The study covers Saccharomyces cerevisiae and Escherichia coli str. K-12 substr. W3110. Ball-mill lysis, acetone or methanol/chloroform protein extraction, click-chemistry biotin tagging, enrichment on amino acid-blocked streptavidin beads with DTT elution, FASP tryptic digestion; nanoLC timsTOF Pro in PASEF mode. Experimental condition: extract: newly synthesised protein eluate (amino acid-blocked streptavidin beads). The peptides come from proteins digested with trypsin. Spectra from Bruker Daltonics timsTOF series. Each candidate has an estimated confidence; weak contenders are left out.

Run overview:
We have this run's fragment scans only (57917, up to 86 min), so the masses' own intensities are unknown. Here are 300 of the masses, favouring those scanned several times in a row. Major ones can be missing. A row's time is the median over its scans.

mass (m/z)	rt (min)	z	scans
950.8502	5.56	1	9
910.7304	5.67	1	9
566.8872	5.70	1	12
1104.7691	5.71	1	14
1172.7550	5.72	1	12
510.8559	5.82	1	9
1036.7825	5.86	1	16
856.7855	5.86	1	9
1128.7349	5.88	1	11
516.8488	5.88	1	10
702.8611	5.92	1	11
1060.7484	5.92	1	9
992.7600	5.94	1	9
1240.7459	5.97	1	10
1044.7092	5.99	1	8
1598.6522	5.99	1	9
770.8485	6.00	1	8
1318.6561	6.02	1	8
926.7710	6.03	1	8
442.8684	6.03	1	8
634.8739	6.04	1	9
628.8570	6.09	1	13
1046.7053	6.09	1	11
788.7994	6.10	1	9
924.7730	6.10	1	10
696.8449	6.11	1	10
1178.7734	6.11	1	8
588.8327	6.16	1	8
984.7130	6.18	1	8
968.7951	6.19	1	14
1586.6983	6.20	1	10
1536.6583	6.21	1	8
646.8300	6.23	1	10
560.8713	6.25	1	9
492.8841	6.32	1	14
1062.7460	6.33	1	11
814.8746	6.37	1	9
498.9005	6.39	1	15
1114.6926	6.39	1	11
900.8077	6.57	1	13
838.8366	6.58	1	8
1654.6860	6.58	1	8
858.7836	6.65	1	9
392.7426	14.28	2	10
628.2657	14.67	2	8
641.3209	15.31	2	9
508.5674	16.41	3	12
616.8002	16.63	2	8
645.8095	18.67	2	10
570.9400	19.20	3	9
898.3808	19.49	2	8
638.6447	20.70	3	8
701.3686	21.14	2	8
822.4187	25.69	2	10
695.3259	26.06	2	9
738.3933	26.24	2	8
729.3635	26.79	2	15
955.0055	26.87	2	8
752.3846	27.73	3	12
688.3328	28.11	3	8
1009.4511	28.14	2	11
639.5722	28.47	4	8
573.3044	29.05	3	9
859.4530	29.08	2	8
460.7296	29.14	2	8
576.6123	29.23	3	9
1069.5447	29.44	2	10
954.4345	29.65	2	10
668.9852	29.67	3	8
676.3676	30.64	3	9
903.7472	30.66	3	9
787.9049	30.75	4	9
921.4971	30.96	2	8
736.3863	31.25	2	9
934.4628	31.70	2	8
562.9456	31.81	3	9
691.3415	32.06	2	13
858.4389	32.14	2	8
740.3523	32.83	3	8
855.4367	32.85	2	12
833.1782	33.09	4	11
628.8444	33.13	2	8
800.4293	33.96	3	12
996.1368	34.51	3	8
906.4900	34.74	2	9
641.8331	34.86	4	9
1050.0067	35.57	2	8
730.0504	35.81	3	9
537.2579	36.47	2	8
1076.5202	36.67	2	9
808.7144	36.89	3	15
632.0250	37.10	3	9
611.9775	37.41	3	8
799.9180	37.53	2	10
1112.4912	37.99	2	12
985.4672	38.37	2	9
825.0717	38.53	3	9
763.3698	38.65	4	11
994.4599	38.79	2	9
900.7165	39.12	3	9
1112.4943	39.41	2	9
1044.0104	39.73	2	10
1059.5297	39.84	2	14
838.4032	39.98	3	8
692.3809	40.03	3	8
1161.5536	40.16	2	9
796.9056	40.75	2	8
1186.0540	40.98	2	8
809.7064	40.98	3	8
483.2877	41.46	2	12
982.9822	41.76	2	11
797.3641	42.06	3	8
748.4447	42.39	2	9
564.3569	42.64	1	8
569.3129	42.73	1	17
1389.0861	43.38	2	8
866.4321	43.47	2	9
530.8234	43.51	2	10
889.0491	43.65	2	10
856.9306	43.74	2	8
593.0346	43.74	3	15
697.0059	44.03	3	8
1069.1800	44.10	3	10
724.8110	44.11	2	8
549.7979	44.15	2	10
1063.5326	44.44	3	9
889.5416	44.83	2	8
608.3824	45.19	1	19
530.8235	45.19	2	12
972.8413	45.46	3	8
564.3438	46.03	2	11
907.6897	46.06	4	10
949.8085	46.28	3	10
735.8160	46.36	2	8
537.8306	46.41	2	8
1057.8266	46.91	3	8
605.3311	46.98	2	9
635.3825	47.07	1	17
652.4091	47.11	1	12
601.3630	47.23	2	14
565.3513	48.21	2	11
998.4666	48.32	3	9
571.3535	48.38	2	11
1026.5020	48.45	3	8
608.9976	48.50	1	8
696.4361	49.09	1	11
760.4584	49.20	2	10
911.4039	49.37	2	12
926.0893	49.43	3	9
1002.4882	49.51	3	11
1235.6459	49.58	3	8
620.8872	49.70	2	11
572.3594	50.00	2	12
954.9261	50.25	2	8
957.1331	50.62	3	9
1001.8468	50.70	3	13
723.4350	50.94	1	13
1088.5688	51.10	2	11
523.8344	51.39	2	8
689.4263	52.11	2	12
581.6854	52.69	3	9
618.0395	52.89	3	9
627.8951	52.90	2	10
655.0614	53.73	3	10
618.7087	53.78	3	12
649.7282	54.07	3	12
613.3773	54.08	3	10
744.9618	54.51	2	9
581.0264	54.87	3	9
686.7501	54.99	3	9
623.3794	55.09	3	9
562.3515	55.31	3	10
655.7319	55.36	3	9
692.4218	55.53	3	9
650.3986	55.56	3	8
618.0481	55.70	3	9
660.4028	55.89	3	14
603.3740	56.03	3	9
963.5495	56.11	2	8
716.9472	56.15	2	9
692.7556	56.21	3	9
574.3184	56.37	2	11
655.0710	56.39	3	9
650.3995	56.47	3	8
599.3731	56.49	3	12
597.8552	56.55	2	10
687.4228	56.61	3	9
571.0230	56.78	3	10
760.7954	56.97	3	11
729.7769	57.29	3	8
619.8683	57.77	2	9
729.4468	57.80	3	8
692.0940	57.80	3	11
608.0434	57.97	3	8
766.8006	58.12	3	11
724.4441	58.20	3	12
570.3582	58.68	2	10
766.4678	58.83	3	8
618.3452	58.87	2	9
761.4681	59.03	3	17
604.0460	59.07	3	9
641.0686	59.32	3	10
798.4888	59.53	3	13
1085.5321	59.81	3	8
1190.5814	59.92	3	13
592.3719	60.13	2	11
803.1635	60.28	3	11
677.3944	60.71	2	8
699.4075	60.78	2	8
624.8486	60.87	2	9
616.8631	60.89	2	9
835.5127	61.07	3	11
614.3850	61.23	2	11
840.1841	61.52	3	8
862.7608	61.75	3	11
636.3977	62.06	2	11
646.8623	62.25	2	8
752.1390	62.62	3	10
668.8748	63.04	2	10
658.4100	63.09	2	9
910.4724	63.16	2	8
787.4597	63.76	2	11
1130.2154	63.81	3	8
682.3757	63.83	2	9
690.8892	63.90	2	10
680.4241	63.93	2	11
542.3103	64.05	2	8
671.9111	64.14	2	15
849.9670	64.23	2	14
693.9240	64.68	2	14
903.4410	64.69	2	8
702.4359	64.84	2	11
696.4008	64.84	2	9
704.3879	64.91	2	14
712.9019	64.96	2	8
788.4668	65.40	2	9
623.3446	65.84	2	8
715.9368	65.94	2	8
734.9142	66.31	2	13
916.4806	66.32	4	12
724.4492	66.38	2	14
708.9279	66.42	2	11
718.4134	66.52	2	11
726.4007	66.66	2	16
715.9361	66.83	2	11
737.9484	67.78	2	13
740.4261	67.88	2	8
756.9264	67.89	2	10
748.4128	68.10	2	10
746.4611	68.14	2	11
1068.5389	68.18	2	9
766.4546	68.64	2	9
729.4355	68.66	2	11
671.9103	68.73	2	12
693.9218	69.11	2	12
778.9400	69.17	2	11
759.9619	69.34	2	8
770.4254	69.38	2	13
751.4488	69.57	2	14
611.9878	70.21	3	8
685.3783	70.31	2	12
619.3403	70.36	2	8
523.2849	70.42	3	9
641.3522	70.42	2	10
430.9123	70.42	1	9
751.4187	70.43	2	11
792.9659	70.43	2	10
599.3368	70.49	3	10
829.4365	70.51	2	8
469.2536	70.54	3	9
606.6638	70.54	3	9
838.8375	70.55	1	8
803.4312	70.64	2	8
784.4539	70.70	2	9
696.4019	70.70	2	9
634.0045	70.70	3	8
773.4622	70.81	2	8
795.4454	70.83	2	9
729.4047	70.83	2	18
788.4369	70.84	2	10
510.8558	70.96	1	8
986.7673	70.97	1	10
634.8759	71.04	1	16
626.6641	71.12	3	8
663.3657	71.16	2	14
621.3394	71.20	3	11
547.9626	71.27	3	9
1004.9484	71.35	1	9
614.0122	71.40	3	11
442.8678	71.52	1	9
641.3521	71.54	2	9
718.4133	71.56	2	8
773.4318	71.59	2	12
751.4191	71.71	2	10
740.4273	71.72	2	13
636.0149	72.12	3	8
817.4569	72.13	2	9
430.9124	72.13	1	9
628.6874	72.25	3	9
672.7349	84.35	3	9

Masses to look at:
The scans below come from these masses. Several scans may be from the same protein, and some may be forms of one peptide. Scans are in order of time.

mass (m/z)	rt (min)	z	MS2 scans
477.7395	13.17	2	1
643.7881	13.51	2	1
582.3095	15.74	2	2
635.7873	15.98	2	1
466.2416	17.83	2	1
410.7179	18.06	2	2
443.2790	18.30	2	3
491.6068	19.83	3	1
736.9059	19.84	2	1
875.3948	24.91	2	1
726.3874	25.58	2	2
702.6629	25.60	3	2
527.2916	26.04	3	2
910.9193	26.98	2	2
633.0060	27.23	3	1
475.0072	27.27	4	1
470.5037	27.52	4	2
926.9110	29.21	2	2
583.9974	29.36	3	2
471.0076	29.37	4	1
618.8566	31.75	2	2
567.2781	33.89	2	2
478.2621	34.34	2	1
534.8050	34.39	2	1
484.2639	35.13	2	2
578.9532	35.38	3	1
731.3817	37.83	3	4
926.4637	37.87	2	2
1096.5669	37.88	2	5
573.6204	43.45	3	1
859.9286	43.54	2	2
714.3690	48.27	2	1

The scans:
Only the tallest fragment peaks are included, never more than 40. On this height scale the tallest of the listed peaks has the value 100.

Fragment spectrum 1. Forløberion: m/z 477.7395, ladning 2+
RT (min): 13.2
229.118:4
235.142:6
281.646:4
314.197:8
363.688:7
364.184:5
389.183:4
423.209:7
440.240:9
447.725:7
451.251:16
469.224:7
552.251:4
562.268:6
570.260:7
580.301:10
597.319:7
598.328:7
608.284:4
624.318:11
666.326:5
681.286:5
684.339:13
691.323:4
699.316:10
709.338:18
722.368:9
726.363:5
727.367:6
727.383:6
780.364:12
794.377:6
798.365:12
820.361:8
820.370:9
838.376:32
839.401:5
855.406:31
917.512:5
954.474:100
Ions assigned: 229.118 is b2, 363.688 is y5++, 423.209 is int EHR, 451.251 is y3-NH3, 469.224 is parent-NH3++, 552.251 is int EEHR, 597.319 is y4, 709.338 is y5-NH3, 726.363 is y5, 780.364 is b6, 838.376 is y6-NH3, 855.406 is y6, 954.474 is parent
Peptide call: VEEEHRR, fairly high, 95%

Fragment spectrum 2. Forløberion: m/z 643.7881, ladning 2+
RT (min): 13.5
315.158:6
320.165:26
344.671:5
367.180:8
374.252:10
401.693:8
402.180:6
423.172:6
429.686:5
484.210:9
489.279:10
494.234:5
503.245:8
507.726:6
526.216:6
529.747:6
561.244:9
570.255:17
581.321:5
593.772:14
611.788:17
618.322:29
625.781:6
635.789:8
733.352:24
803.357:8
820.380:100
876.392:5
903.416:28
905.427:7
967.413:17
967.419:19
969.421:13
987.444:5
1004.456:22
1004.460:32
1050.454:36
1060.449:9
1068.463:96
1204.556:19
Ions assigned: 320.165 is b3, 367.180 is y6++, 374.252 is y3, 401.693 is y7-H2O++, 402.180 is y7-NH3++, 484.210 is y8++, 489.279 is y4, 561.244 is y10-H2O++, 570.255 is y10++, 611.788 is parent-CH4SO++, 618.322 is y5, 733.352 is y6, 803.357 is y7-NH3, 820.380 is y7, 903.416 is y8-CH4SO, 967.413 is y8, 1004.460 is y9-CH4SO, 1050.454 is y9-H2O, 1068.463 is y9
Peptide call: FATM[Oxidation]SDEDKAR, high, 99%

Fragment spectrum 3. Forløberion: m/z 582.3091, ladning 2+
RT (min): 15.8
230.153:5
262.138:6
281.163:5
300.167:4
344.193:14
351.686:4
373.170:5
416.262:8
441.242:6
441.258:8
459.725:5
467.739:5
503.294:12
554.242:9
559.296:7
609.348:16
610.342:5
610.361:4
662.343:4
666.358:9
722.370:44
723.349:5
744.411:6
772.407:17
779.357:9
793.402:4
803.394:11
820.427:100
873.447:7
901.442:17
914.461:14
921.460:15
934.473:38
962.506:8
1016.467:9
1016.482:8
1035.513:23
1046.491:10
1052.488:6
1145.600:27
Ions assigned: 230.153 is b2, 344.193 is b3, 416.262 is y4, 441.242 is b4, 467.739 is y9++, 503.294 is y5, 666.358 is y6, 803.394 is y8-NH3, 820.427 is y8, 914.461 is b9-H2O, 934.473 is y9, 1035.513 is y10
Peptide call: KTNPGYSAIGR, high, 99%

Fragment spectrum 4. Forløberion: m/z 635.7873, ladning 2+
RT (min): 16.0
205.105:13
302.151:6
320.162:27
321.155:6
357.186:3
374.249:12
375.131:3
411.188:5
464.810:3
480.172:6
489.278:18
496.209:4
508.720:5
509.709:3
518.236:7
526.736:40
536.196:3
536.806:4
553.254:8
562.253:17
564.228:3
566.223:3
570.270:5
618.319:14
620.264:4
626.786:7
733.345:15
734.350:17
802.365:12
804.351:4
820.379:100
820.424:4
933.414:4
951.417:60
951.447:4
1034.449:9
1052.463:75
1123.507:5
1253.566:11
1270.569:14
Relative to scan 2, this peptide measures about 16.00 Da lighter. The peaks in common include that scan's b3, y3, y4, y5, y6 and y7. Moved by the same mass, divided by the ion's charge: that scan's y8 to 951.417, y9 to 1052.463, y10++ to 562.253.
Ions assigned: 302.151 is b3-H2O, 320.162 is b3, 374.249 is y3, 489.278 is y4, 526.736 is y9++, 553.254 is y10-H2O++, 562.253 is y10++, 618.319 is y5, 626.786 is parent-H2O++, 733.345 is y6, 802.365 is y7-H2O, 820.379 is y7, 933.414 is y8-H2O, 951.417 is y8, 1034.449 is y9-H2O, 1052.463 is y9, 1123.507 is y10, 1270.569 is parent
Peptide call: FATMSDEDKAR, high, 99%

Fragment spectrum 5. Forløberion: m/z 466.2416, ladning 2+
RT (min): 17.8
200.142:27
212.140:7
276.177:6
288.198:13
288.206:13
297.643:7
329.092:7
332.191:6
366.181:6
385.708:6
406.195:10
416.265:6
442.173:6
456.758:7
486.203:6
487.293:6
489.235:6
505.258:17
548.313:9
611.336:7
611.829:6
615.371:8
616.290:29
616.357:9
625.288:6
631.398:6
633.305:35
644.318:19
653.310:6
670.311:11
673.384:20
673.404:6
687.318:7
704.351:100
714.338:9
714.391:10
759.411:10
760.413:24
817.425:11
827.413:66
Ions assigned: 200.142 is a2, 288.206 is y2, 505.258 is y4, 616.290 is y5-NH3, 633.305 is y5, 687.318 is y6-NH3, 704.351 is y6, 817.425 is y7
Peptide call: NLAQC[Carbamidomethyl]GIR, high, 99%

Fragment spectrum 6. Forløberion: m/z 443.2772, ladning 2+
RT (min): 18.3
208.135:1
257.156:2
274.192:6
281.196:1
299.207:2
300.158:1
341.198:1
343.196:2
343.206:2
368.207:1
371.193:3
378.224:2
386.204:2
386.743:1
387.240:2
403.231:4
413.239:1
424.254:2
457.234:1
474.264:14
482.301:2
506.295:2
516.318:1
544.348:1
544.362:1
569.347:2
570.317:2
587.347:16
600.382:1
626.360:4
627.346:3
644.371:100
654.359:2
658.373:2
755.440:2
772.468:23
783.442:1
Ions assigned: 257.156 is y2-NH3, 274.192 is y2, 281.196 is b3-H2O, 299.207 is b3, 300.158 is int AEV, 371.193 is int GLAE, 378.224 is y7-NH3++, 386.204 is y3-NH3, 386.743 is y7++, 403.231 is y3, 413.239 is int LAEV, 457.234 is y4-NH3, 474.264 is y4, 569.347 is y5-H2O, 570.317 is y5-NH3, 587.347 is y5, 626.360 is y6-H2O, 627.346 is y6-NH3, 644.371 is y6, 755.440 is y7-NH3, 772.468 is y7
Peptide call: LKGLAEVR, high, 99%

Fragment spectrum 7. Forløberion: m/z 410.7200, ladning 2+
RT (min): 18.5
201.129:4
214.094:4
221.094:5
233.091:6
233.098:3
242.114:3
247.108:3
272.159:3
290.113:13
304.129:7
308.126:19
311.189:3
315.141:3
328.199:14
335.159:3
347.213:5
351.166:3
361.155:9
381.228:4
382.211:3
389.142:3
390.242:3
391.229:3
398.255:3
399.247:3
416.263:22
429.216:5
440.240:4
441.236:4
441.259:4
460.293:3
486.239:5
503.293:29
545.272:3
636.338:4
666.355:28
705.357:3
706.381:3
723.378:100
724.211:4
Against scan 3, this peptide measures about 343.18 Da lighter. Shared peaks include that scan's y4, y5 and y6.
Ions assigned: 221.094 is int GY, 272.159 is int SAI, 290.113 is int GYS-H2O, 308.126 is int GYS, 328.199 is y3-NH3, 416.263 is y4, 503.293 is y5, 666.355 is y6, 705.357 is y7-H2O, 723.378 is y7
Peptide call: PGYSAIGR, high, 98%

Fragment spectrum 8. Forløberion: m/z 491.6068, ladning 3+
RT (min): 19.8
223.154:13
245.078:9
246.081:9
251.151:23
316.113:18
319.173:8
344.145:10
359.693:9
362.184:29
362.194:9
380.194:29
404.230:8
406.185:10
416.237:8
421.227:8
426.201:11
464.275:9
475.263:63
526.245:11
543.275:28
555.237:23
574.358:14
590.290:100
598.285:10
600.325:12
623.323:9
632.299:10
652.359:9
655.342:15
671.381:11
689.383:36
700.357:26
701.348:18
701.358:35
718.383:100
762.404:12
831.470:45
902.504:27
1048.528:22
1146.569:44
Ions assigned: 223.154 is a2, 251.151 is b2, 344.145 is int DID, 362.184 is b3-H2O, 380.194 is b3, 475.263 is b4-H2O, 574.358 is y5, 655.342 is b11-NH3++, 671.381 is y6-H2O, 689.383 is y6
Peptide call: HLELYKDIDKAK, fairly high, 90%
Apparently also in the isolation window: QTVDEALKDAQTR/3 at m/z 492.25, with 590.290 is y5, 718.383 is y6, 831.470 is y7, 902.504 is y8, 1146.569 is y10

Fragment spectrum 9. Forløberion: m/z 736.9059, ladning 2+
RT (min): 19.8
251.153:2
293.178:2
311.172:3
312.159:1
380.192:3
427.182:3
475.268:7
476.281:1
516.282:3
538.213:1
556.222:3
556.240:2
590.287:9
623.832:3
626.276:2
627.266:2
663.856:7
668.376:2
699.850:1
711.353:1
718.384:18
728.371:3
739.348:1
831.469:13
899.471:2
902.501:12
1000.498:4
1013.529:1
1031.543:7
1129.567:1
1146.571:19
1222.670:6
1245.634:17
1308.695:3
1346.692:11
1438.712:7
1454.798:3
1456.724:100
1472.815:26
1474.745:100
Ions assigned: 251.153 is b2, 380.192 is b3, 475.268 is b4-H2O, 663.856 is b11++, 668.376 is y11++, 899.471 is b7, 1222.670 is y10, 1308.695 is b11-H2O, 1472.815 is parent
Peptide call: HLELYKDIDKAK, fairly high, 90%
Apparently also in the isolation window: QTVDEALKDAQTR/2 at m/z 737.88, with 590.287 is y5, 718.384 is y6, 831.469 is y7, 902.501 is y8, 1000.498 is b9, 1031.543 is y9, 1146.571 is y10, 1346.692 is y12

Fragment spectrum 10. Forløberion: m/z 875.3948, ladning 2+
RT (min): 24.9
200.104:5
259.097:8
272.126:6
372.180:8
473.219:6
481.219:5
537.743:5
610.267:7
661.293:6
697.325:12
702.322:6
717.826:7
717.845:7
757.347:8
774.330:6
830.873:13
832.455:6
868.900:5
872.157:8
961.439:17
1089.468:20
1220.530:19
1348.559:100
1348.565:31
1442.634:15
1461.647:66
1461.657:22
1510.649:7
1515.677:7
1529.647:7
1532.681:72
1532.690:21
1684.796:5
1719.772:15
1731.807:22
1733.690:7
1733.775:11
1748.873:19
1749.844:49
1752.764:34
Ions assigned: 200.104 is y2-H2O, 272.126 is y3-NH3, 481.219 is b9++, 610.267 is b11++, 697.325 is b7, 830.873 is b15++, 961.439 is b9, 1348.565 is b12, 1461.647 is b13, 1515.677 is b14-NH3, 1532.690 is b14
Peptide call: RPGAEADYTEEEIAQA, fairly high, 90%

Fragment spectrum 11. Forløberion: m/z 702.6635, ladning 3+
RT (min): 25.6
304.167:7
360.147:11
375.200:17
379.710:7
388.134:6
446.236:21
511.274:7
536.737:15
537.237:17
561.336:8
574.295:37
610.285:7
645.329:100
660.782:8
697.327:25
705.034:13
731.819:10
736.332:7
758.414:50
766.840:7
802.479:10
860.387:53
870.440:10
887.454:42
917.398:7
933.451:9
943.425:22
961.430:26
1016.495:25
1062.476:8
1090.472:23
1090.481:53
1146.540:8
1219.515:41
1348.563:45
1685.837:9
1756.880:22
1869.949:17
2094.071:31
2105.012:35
Compared with scan 10, the neutral mass is about 356.19 Da heavier. The peaks in common include that scan's b7, b9 and b12.
Ions assigned: 304.167 is y2, 375.200 is y3, 379.710 is y7++, 388.134 is int EEE, 446.236 is y4, 536.737 is b10-H2O++, 537.237 is b10-NH3++, 574.295 is y5, 645.329 is y6, 697.327 is b7, 758.414 is y7, 766.840 is b14++, 860.387 is b8, 870.440 is y8-NH3, 887.454 is y8, 943.425 is b9-H2O, 961.430 is b9, 1016.495 is y9, 1062.476 is a10, 1090.481 is b10, 1219.515 is b11, 1348.563 is b12
Peptide call: RPGAEADYTEEEIAQAAER, high, 99%

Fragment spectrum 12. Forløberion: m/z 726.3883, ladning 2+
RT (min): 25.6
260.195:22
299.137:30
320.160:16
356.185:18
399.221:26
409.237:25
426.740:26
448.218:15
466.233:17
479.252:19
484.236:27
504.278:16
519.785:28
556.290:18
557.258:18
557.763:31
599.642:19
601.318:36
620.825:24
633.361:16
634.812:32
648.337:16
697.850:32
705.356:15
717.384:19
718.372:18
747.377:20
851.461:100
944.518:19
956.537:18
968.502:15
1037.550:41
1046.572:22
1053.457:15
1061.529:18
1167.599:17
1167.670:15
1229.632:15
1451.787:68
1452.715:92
Ions assigned: 260.195 is y2, 484.236 is b5-H2O, 601.318 is b6, 705.356 is int PIHEDI, 717.384 is parent-H2O++, 851.461 is y7, 1037.550 is y9
Peptide call: SVVESVPIHEDIK, very low, 30%

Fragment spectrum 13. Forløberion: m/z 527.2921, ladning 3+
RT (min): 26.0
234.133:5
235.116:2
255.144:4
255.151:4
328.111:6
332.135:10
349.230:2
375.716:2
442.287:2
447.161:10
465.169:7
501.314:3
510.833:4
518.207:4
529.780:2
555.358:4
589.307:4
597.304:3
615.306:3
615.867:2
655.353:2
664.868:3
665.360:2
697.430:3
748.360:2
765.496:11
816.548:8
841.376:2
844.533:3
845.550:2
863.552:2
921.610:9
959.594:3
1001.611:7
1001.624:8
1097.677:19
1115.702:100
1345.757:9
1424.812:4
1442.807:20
Ions assigned: 235.116 is b2, 255.144 is y2-NH3, 328.111 is int PDD, 332.135 is b3-H2O, 447.161 is b4-H2O, 465.169 is b4, 501.314 is y9-NH3++, 555.358 is y5, 589.307 is b11-H2O++, 615.867 is y11++, 664.868 is y12-NH3++, 765.496 is y7, 1001.624 is y9-NH3, 1115.702 is y10, 1345.757 is y12, 1424.812 is y13-H2O, 1442.807 is y13
Peptide call: HPDDPPRPILGLPR, high, 99%

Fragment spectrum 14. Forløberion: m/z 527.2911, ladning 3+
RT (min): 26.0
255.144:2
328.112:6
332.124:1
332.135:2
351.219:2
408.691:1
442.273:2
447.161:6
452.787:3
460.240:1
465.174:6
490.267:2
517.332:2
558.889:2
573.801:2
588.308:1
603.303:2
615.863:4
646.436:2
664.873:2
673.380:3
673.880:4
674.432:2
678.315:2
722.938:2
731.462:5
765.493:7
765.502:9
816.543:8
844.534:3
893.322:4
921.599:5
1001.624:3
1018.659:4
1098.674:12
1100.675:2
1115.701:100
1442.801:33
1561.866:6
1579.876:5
Same precursor as scan 13 and at about the same time. Shared peaks include that scan's b4, y7, y10, y11++ and y13.
Ions assigned: 255.144 is y2-NH3, 328.112 is int PDD, 332.135 is b3-H2O, 442.273 is y4, 447.161 is b4-H2O, 452.787 is y8-NH3++, 465.174 is b4, 615.863 is y11++, 664.873 is y12-NH3++, 673.380 is y12++, 673.880 is y12++ iso1, 674.432 is int PPRPIL, 678.315 is int PDDPPR, 765.502 is y7, 921.599 is y8, 1001.624 is y9-NH3, 1018.659 is y9, 1098.674 is y10-NH3, 1115.701 is y10, 1442.801 is y13
Peptide call: HPDDPPRPILGLPR, high, 99%

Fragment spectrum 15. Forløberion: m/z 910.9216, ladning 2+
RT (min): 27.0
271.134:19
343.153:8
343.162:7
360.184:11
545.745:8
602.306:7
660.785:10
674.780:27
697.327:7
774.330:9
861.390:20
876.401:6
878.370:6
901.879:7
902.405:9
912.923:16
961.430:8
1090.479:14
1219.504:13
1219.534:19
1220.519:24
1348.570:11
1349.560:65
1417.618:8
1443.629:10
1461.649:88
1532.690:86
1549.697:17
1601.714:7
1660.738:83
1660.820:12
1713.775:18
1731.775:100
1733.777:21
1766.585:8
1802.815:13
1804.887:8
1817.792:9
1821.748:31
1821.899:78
Against scan 10, the neutral mass is about 71.05 Da heavier. Recurring here: scan 10's b7, b9, b12, b13 and b14.
Ions assigned: 343.162 is y4-NH3, 360.184 is y4, 545.745 is b10++, 602.306 is y6, 674.780 is b12++, 697.327 is b7, 902.405 is parent-NH3++, 961.430 is b9, 1090.479 is b10, 1219.534 is b11, 1348.570 is b12, 1443.629 is b13-H2O, 1461.649 is b13, 1532.690 is b14, 1660.738 is b15, 1713.775 is b16-H2O, 1731.775 is b16
Peptide call: RPGAEADYTEEEIAQAA, high, 99%

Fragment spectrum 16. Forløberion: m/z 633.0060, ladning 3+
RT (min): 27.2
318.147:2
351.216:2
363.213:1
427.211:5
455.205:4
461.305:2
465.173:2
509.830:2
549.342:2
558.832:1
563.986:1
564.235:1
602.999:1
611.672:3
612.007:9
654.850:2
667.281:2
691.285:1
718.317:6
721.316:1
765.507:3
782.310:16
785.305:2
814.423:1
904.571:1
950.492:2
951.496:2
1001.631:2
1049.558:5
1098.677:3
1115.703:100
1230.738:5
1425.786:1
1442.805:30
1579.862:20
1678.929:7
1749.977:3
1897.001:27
Relative to scan 13, the neutral mass is about 317.14 Da heavier. Shared peaks include that scan's y7, y10 and y13. Shifted by that mass: that scan's b4 to 782.310 (b7 here).
Ions assigned: 318.147 is b3, 351.216 is int PPR, 427.211 is a4, 455.205 is b4, 461.305 is y8++, 465.173 is int HPDD, 509.830 is y9++, 611.672 is parent-CH4SO+++, 667.281 is b6, 718.317 is b7-CH4SO, 765.507 is y7, 782.310 is b7, 904.571 is y8-NH3, 1001.631 is y9-NH3, 1098.677 is y10-NH3, 1115.703 is y10, 1230.738 is y11, 1425.786 is y13-NH3, 1442.805 is y13, 1579.862 is y14, 1678.929 is y15, 1749.977 is y16, 1897.001 is parent
Peptide call: M[Oxidation]AVHPDDPPRPILGLPR, high, 99%

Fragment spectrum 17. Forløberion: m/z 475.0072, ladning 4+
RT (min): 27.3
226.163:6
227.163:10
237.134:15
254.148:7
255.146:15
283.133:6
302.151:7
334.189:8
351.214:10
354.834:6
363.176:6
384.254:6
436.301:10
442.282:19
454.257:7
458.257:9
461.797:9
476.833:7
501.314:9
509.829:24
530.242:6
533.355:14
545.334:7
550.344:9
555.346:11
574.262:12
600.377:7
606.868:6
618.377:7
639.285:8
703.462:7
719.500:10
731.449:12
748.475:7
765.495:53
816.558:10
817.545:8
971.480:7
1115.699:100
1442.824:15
The same neutral mass as scan 16, at another charge and at about the same time. Recurring here: that scan's y7, y9++, y10 and y13.
Ions assigned: 237.134 is int VH, 254.148 is b3-CH4SO, 255.146 is y2-NH3, 334.189 is int VHP, 351.214 is int PPR, 442.282 is y4, 501.314 is y9-NH3++, 509.829 is y9++, 606.868 is y11-H2O++, 748.475 is y7-NH3, 765.495 is y7, 1115.699 is y10, 1442.824 is y13
Peptide call: M[Oxidation]AVHPDDPPRPILGLPR, fairly high, 90%

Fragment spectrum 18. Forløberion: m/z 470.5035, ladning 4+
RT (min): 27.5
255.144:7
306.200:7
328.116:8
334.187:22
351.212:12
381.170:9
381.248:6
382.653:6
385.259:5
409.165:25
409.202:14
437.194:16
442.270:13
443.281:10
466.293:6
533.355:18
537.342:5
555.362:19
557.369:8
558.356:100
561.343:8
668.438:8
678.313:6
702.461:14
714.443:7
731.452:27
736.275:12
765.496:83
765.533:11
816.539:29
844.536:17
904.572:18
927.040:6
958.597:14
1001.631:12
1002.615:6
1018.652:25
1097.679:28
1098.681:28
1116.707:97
Ions assigned: 255.144 is y2-NH3, 334.187 is int VHP, 351.212 is int PPR, 381.248 is int PILG, 382.653 is b7++, 385.259 is y3, 437.194 is b4-H2O, 442.270 is y4, 555.362 is y5, 558.356 is y10++, 668.438 is y6, 765.496 is y7, 904.572 is y8-NH3, 1001.631 is y9-NH3, 1018.652 is y9, 1098.681 is y10-NH3
Peptide call: M[Oxidation]AVHPD[Dehydrated]DPPRPILGLPR, very low, 15%; else M[Oxidation]AVHPDD[Dehydrated]PPRPILGLPR, very low, 15%

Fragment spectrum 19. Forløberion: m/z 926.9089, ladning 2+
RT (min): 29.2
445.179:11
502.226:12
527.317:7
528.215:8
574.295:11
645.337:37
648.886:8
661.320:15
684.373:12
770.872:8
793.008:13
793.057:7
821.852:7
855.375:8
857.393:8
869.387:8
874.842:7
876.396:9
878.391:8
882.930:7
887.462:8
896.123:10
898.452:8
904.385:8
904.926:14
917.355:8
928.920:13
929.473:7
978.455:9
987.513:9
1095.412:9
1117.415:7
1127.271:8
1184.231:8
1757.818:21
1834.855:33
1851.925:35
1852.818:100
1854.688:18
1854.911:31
Against scan 11, this peptide measures about 253.17 Da lighter. The peaks in common include that scan's y5, y6 and y8. Moved by the same mass: scan 11's b12 to 1095.412 (b10 here).
Ions assigned: 574.295 is y5, 645.337 is y6, 887.462 is y8, 1095.412 is b10, 1852.818 is parent
Peptide call: GAEADYTEEEIAQAAER, medium, 80%

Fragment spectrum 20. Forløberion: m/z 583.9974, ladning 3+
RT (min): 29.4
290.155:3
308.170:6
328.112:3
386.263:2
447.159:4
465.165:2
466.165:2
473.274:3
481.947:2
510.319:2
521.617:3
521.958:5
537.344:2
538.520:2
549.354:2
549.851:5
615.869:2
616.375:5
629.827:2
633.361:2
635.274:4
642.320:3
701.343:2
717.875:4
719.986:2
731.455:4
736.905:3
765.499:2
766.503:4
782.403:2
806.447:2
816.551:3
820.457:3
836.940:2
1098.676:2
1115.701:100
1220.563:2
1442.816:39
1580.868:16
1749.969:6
Relative to scan 13, the neutral mass is about 170.12 Da heavier. Recurring here: scan 13's y7, y10, y11++ and y13. Shifted by that mass: scan 13's b4 to 635.274 (b6 here).
Ions assigned: 308.170 is b3, 328.112 is int PDD, 549.851 is y10-NH3++, 615.869 is y11++, 635.274 is b6, 765.499 is y7, 1098.676 is y10-NH3, 1115.701 is y10, 1442.816 is y13, 1749.969 is parent
Peptide call: AVHPDDPPRPILGLPR, medium, 80%

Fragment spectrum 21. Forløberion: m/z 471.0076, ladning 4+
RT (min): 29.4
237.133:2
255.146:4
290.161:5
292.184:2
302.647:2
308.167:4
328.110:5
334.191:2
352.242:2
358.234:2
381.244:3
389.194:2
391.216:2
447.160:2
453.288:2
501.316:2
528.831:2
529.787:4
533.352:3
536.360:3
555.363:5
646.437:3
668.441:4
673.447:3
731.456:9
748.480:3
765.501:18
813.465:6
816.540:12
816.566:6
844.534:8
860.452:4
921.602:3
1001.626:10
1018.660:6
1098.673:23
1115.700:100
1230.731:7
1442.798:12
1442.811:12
Compared with scan 16, the neutral mass is about 15.99 Da lighter. The peaks in common include scan 16's y7, y10, y11 and y13.
Ions assigned: 237.133 is int VH, 255.146 is y2-NH3, 501.316 is y9-NH3++, 555.363 is y5, 668.441 is y6, 748.480 is y7-NH3, 765.501 is y7, 921.602 is y8, 1001.626 is y9-NH3, 1018.660 is y9, 1098.673 is y10-NH3, 1115.700 is y10, 1230.731 is y11, 1442.811 is y13
Peptide call: MAVHPDDPPRPILGLPR, high, 99%

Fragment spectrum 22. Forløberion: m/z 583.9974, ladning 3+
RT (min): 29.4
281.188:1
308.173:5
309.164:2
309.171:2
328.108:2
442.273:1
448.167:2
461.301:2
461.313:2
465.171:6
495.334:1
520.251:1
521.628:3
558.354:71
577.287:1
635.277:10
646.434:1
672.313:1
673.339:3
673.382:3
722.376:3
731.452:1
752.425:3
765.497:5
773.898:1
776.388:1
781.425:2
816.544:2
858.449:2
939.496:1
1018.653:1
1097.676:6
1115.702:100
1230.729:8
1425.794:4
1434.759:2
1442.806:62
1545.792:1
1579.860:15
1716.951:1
Relative to scan 21, this peptide measures about 131.03 Da lighter. Recurring here: that scan's y7, y9, y10, y11 and y13.
Ions assigned: 308.173 is b3, 442.273 is y4, 461.301 is y8++, 465.171 is int HPDD, 520.251 is b5, 558.354 is y10++, 635.277 is b6, 673.382 is y12++, 765.497 is y7, 781.425 is y14-H2O++, 1018.653 is y9, 1115.702 is y10, 1230.729 is y11, 1425.794 is y13-NH3, 1442.806 is y13, 1579.860 is y14
Peptide call: AVHPDDPPRPILGLPR, high, 99%

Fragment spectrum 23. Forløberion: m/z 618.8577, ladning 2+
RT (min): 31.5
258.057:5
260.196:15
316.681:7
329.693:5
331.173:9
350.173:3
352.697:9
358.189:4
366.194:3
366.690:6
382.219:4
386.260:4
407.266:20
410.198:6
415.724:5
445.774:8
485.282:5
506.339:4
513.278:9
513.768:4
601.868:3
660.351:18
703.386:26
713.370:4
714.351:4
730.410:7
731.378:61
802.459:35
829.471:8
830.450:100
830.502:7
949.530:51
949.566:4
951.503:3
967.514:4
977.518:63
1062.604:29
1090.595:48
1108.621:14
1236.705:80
Ions assigned: 260.196 is y2, 366.194 is b6++, 407.266 is y3, 415.724 is b7++, 485.282 is a4, 506.339 is y4, 513.278 is b4, 660.351 is b5, 703.386 is a6, 713.370 is b6-H2O, 714.351 is b6-NH3, 731.378 is b6, 802.459 is a7, 830.450 is b7, 949.530 is y8-H2O, 967.514 is y8, 977.518 is b8, 1062.604 is a9, 1090.595 is b9, 1236.705 is parent
Peptide call: LRENFAVFLK, high, 99%

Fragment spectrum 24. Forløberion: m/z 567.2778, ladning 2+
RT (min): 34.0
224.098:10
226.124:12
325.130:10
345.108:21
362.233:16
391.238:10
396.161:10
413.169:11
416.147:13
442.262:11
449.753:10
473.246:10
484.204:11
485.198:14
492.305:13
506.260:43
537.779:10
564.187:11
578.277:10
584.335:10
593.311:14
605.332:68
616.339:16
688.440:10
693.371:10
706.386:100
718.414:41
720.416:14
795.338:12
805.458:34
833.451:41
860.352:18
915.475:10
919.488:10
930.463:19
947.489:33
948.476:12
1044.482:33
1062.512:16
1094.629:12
Ions assigned: 391.238 is y3, 416.147 is b4, 506.260 is y4, 605.332 is y5, 718.414 is y6, 833.451 is y7, 930.463 is y8-NH3, 947.489 is y8, 1062.512 is y9
Peptide call: ADNDLVDMIK, high, 99%

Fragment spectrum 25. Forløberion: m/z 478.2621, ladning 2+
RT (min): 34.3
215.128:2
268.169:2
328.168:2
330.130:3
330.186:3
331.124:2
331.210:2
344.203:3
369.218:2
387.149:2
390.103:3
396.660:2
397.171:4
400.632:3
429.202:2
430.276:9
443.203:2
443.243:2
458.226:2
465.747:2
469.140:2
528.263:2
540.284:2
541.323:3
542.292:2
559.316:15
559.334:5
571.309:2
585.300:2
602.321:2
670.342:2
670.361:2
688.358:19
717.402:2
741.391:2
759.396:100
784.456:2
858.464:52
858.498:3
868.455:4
Ions assigned: 268.169 is b3, 330.130 is int AEE, 331.210 is y3, 430.276 is y4, 542.292 is y5-NH3, 559.316 is y5, 688.358 is y6, 741.391 is y7-H2O, 759.396 is y7, 858.464 is y8
Peptide call: PVAEEVGVR, high, 99%

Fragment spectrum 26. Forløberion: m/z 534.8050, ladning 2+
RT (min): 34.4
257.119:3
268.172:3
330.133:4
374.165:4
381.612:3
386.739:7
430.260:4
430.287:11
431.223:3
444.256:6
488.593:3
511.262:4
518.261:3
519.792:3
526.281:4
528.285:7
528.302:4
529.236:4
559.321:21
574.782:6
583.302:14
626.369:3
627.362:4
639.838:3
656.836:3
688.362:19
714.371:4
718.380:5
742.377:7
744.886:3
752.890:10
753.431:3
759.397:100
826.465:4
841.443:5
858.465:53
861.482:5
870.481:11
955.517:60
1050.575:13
Relative to scan 25, the neutral mass is about 113.09 Da heavier. The peaks in common include that scan's y5, y6, y7 and y8.
Ions assigned: 559.321 is y5, 688.362 is y6, 742.377 is y7-NH3, 759.397 is y7, 841.443 is y8-NH3, 858.465 is y8, 955.517 is y9
Peptide call: IPVAEEVGVR, high, 99%

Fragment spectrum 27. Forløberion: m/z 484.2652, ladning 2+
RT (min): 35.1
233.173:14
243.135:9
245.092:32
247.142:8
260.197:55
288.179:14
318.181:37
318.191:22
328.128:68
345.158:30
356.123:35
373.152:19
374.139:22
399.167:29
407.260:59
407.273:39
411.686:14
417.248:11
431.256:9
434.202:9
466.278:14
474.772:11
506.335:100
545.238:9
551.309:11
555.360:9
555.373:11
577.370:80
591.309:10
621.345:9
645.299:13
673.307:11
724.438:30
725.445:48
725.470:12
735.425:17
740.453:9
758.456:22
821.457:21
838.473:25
Against scan 23, the neutral mass is about 269.19 Da lighter. The peaks in common include scan 23's y2, y3 and y4.
Ions assigned: 247.142 is int VF, 260.197 is y2, 318.181 is int FAV, 373.152 is b3-H2O, 374.139 is b3-NH3, 407.260 is y3, 506.335 is y4, 577.370 is y5, 724.438 is y6, 821.457 is y7-NH3, 838.473 is y7
Peptide call: ENFAVFLK, high, 99%

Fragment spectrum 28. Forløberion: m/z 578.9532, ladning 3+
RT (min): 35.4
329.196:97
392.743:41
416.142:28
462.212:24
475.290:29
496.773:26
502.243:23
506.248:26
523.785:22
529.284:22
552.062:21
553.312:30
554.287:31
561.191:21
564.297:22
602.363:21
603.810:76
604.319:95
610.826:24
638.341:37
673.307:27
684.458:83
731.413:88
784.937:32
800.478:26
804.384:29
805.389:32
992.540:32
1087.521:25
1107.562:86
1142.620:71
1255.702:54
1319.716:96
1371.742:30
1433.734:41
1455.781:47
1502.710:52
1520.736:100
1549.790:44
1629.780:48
Against scan 24, this peptide measures about 601.30 Da heavier. Shared peaks include scan 24's b4. Moved by the same mass: that scan's y3 to 992.540 (y8 here), y4 to 1107.562 (y9 here), y6 to 1319.716 (y11 here).
Ions assigned: 329.196 is y3, 416.142 is b4, 496.773 is y8++, 554.287 is y9++, 603.810 is y10++, 604.319 is y5, 992.540 is y8, 1107.562 is y9, 1319.716 is y11
Peptide call: ADNDLVDM[Oxidation]IKQFGPR, fairly high, 90%

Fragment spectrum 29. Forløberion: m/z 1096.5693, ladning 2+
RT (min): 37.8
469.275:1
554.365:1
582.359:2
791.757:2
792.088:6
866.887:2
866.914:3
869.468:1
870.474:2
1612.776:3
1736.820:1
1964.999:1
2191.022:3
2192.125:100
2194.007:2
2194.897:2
Ions assigned: 469.275 is b5, 554.365 is a6, 582.359 is b6, 1964.999 is y18, 2192.125 is parent
Peptide call: NIIAGLPGAEEGYTLDQFRK, low, 60%

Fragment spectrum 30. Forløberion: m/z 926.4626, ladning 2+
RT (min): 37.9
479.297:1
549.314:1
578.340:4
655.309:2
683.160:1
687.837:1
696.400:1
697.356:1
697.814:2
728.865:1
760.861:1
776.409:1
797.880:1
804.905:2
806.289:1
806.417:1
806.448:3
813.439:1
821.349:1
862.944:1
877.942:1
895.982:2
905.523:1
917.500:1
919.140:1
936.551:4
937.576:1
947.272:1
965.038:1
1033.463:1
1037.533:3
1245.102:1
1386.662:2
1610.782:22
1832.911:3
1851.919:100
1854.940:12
Ions assigned: 578.340 is y4, 728.865 is y12++, 806.448 is y6, 1610.782 is y14, 1851.919 is parent
Peptide call: AGLPGAEEGYTLDQFRK, medium, 75%

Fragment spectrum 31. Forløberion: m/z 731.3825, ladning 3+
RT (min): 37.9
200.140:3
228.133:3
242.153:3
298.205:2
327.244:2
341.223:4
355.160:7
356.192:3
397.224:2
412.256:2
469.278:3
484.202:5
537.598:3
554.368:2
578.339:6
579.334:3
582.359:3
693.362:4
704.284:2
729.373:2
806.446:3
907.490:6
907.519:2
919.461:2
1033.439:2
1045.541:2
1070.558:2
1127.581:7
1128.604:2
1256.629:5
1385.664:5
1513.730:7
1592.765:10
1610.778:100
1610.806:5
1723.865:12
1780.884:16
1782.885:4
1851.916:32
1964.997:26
Ions assigned: 200.140 is a2, 228.133 is b2, 341.223 is b3, 355.160 is int PGAE, 412.256 is b4, 469.278 is b5, 484.202 is int PGAEE, 554.368 is a6, 578.339 is y4, 582.359 is b6, 693.362 is y5, 806.446 is y6, 907.490 is y7, 1070.558 is y8, 1127.581 is y9, 1256.629 is y10, 1385.664 is y11, 1513.730 is y13, 1592.765 is y14-H2O, 1610.778 is y14, 1723.865 is y15, 1780.884 is y16, 1851.916 is y17, 1964.997 is y18
Peptide call: NIIAGLPGAEEGYTLDQFRK, high, 99%

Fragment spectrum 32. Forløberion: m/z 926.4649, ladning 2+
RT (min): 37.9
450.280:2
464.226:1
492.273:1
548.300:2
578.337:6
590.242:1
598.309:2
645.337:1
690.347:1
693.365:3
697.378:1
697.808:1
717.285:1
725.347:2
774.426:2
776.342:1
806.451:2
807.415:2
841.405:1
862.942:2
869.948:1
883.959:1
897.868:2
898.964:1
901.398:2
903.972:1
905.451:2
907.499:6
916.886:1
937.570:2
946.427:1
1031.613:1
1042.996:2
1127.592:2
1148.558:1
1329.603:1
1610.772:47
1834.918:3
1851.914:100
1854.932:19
Relative to scan 31, this peptide measures about 340.21 Da lighter. The peaks in common include that scan's y4, y5, y6, y7, y9 and y14.
Ions assigned: 450.280 is y3, 578.337 is y4, 693.365 is y5, 725.347 is b8, 806.451 is y6, 907.499 is y7, 1127.592 is y9, 1610.772 is y14, 1851.914 is parent
Peptide call: AGLPGAEEGYTLDQFRK, fairly high, 90%

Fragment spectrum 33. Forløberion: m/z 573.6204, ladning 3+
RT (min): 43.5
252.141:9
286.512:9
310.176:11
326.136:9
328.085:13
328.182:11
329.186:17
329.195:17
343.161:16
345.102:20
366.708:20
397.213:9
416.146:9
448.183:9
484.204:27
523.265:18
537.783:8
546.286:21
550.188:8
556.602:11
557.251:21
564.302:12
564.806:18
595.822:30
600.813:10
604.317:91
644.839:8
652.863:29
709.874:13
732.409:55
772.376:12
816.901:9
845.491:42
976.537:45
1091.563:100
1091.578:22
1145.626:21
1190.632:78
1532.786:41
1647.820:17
Compared with scan 28, this peptide measures about 16.00 Da lighter. Recurring here: scan 28's b4, y3 and y5. Moved by the same mass, divided by the ion's charge: that scan's y8 to 976.537, y9 to 1091.563, y9++ to 546.286, y10++ to 595.822.
Ions assigned: 329.195 is y3, 343.161 is int NDL, 345.102 is int DND, 366.708 is y6++, 416.146 is b4, 537.783 is y9-NH3++, 546.286 is y9++, 595.822 is y10++, 604.317 is y5, 709.874 is y12++, 732.409 is y6, 845.491 is y7, 976.537 is y8, 1091.563 is y9, 1190.632 is y10, 1532.786 is y13, 1647.820 is y14
Peptide call: ADNDLVDMIKQFGPR, high, 99%

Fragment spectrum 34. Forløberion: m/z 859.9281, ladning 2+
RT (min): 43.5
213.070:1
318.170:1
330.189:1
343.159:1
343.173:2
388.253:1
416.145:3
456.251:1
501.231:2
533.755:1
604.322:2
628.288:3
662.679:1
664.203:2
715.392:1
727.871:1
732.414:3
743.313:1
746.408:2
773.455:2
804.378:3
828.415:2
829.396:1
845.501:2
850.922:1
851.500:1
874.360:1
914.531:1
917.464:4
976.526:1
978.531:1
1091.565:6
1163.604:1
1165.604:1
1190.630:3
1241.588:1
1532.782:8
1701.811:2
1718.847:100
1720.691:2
Same neutral mass as scan 33, in a different charge state and at about the same time. Recurring here: scan 33's b4, y5, y6, y7, y8, y9, y10 and y13.
Ions assigned: 343.159 is int NDL, 416.145 is b4, 604.322 is y5, 628.288 is b6, 715.392 is y6-NH3, 732.414 is y6, 743.313 is b7, 845.501 is y7, 850.922 is parent-H2O++, 874.360 is b8, 976.526 is y8, 1091.565 is y9, 1190.630 is y10, 1532.782 is y13, 1718.847 is parent
Peptide call: ADNDLVDMIKQFGPR, high, 99%

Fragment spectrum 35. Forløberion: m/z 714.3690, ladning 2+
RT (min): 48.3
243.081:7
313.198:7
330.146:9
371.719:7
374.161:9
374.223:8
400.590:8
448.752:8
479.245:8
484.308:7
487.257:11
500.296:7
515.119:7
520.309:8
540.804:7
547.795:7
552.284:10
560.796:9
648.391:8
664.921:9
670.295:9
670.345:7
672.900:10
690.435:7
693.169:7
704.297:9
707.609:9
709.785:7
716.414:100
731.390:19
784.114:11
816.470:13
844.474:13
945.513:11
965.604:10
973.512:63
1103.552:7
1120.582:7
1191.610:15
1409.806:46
Ions assigned: 487.257 is b8++, 552.284 is b9-NH3++, 560.796 is b9++, 670.345 is y11-NH3++, 731.390 is b6, 816.470 is a7, 844.474 is b7, 945.513 is a8, 973.512 is b8, 1103.552 is b9-NH3, 1120.582 is b9, 1191.610 is b10
Peptide call: ALRFDQIEFAAF, medium, 80%

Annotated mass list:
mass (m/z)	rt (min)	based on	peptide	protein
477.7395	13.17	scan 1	VEEEHRR	uxuA
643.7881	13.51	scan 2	FATM[Oxidation]SDEDKAR	uxuA
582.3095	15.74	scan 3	KTNPGYSAIGR	uxuA
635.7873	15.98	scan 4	FATMSDEDKAR	uxuA
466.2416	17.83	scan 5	NLAQC[Carbamidomethyl]GIR	uxuA
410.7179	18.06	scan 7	PGYSAIGR	uxuA
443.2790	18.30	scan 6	LKGLAEVR	uxuA
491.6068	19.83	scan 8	HLELYKDIDKAK	uxuA
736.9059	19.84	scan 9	HLELYKDIDKAK	uxuA
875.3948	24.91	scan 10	RPGAEADYTEEEIAQA	uxuA
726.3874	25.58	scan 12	SVVESVPIHEDIK (only a guess)	uxuA, if the peptide is right
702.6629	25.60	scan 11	RPGAEADYTEEEIAQAAER	uxuA
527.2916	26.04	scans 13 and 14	HPDDPPRPILGLPR	uxuA
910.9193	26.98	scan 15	RPGAEADYTEEEIAQAA	uxuA
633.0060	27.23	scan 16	M[Oxidation]AVHPDDPPRPILGLPR	uxuA
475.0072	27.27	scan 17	M[Oxidation]AVHPDDPPRPILGLPR	uxuA
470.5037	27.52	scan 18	M[Oxidation]AVHPD[Dehydrated]DPPRPILGLPR (only a guess)	uxuA, if the peptide is right
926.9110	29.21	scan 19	GAEADYTEEEIAQAAER (uncertain)	uxuA, if the peptide is right
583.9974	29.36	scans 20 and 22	AVHPDDPPRPILGLPR	uxuA
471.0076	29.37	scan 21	MAVHPDDPPRPILGLPR	uxuA
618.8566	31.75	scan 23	LRENFAVFLK	uxuA
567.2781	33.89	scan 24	ADNDLVDMIK	uxuA
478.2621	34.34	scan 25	PVAEEVGVR	uxuA
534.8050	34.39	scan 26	IPVAEEVGVR	uxuA
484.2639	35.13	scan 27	ENFAVFLK	uxuA
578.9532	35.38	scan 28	ADNDLVDM[Oxidation]IKQFGPR	uxuA
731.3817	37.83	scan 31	NIIAGLPGAEEGYTLDQFRK	uxuA
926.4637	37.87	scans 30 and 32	AGLPGAEEGYTLDQFRK	uxuA
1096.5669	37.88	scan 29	NIIAGLPGAEEGYTLDQFRK (uncertain)	uxuA, if the peptide is right
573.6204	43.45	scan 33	ADNDLVDMIKQFGPR	uxuA
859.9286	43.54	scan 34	ADNDLVDMIKQFGPR	uxuA
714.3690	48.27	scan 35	ALRFDQIEFAAF (uncertain)	uxuA, if the peptide is right

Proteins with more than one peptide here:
- Scans 1, 2, 3, 4, 5, 6, 7, 8, 9, 10, 11, 13, 14, 15, 16, 17, 21, 22, 23, 24, 25, 26, 27, 28, 31, 32, 33 and 34: 21 peptides of Mannonate dehydratase (uxuA, P24215). These scans cover residues 91-98, 143-172, 176-217, 220-246, 279-293, 331-337 and 363-381 of its 394 residues. Scans 12, 18, 19, 20, 29, 30 and 35 may belong here too.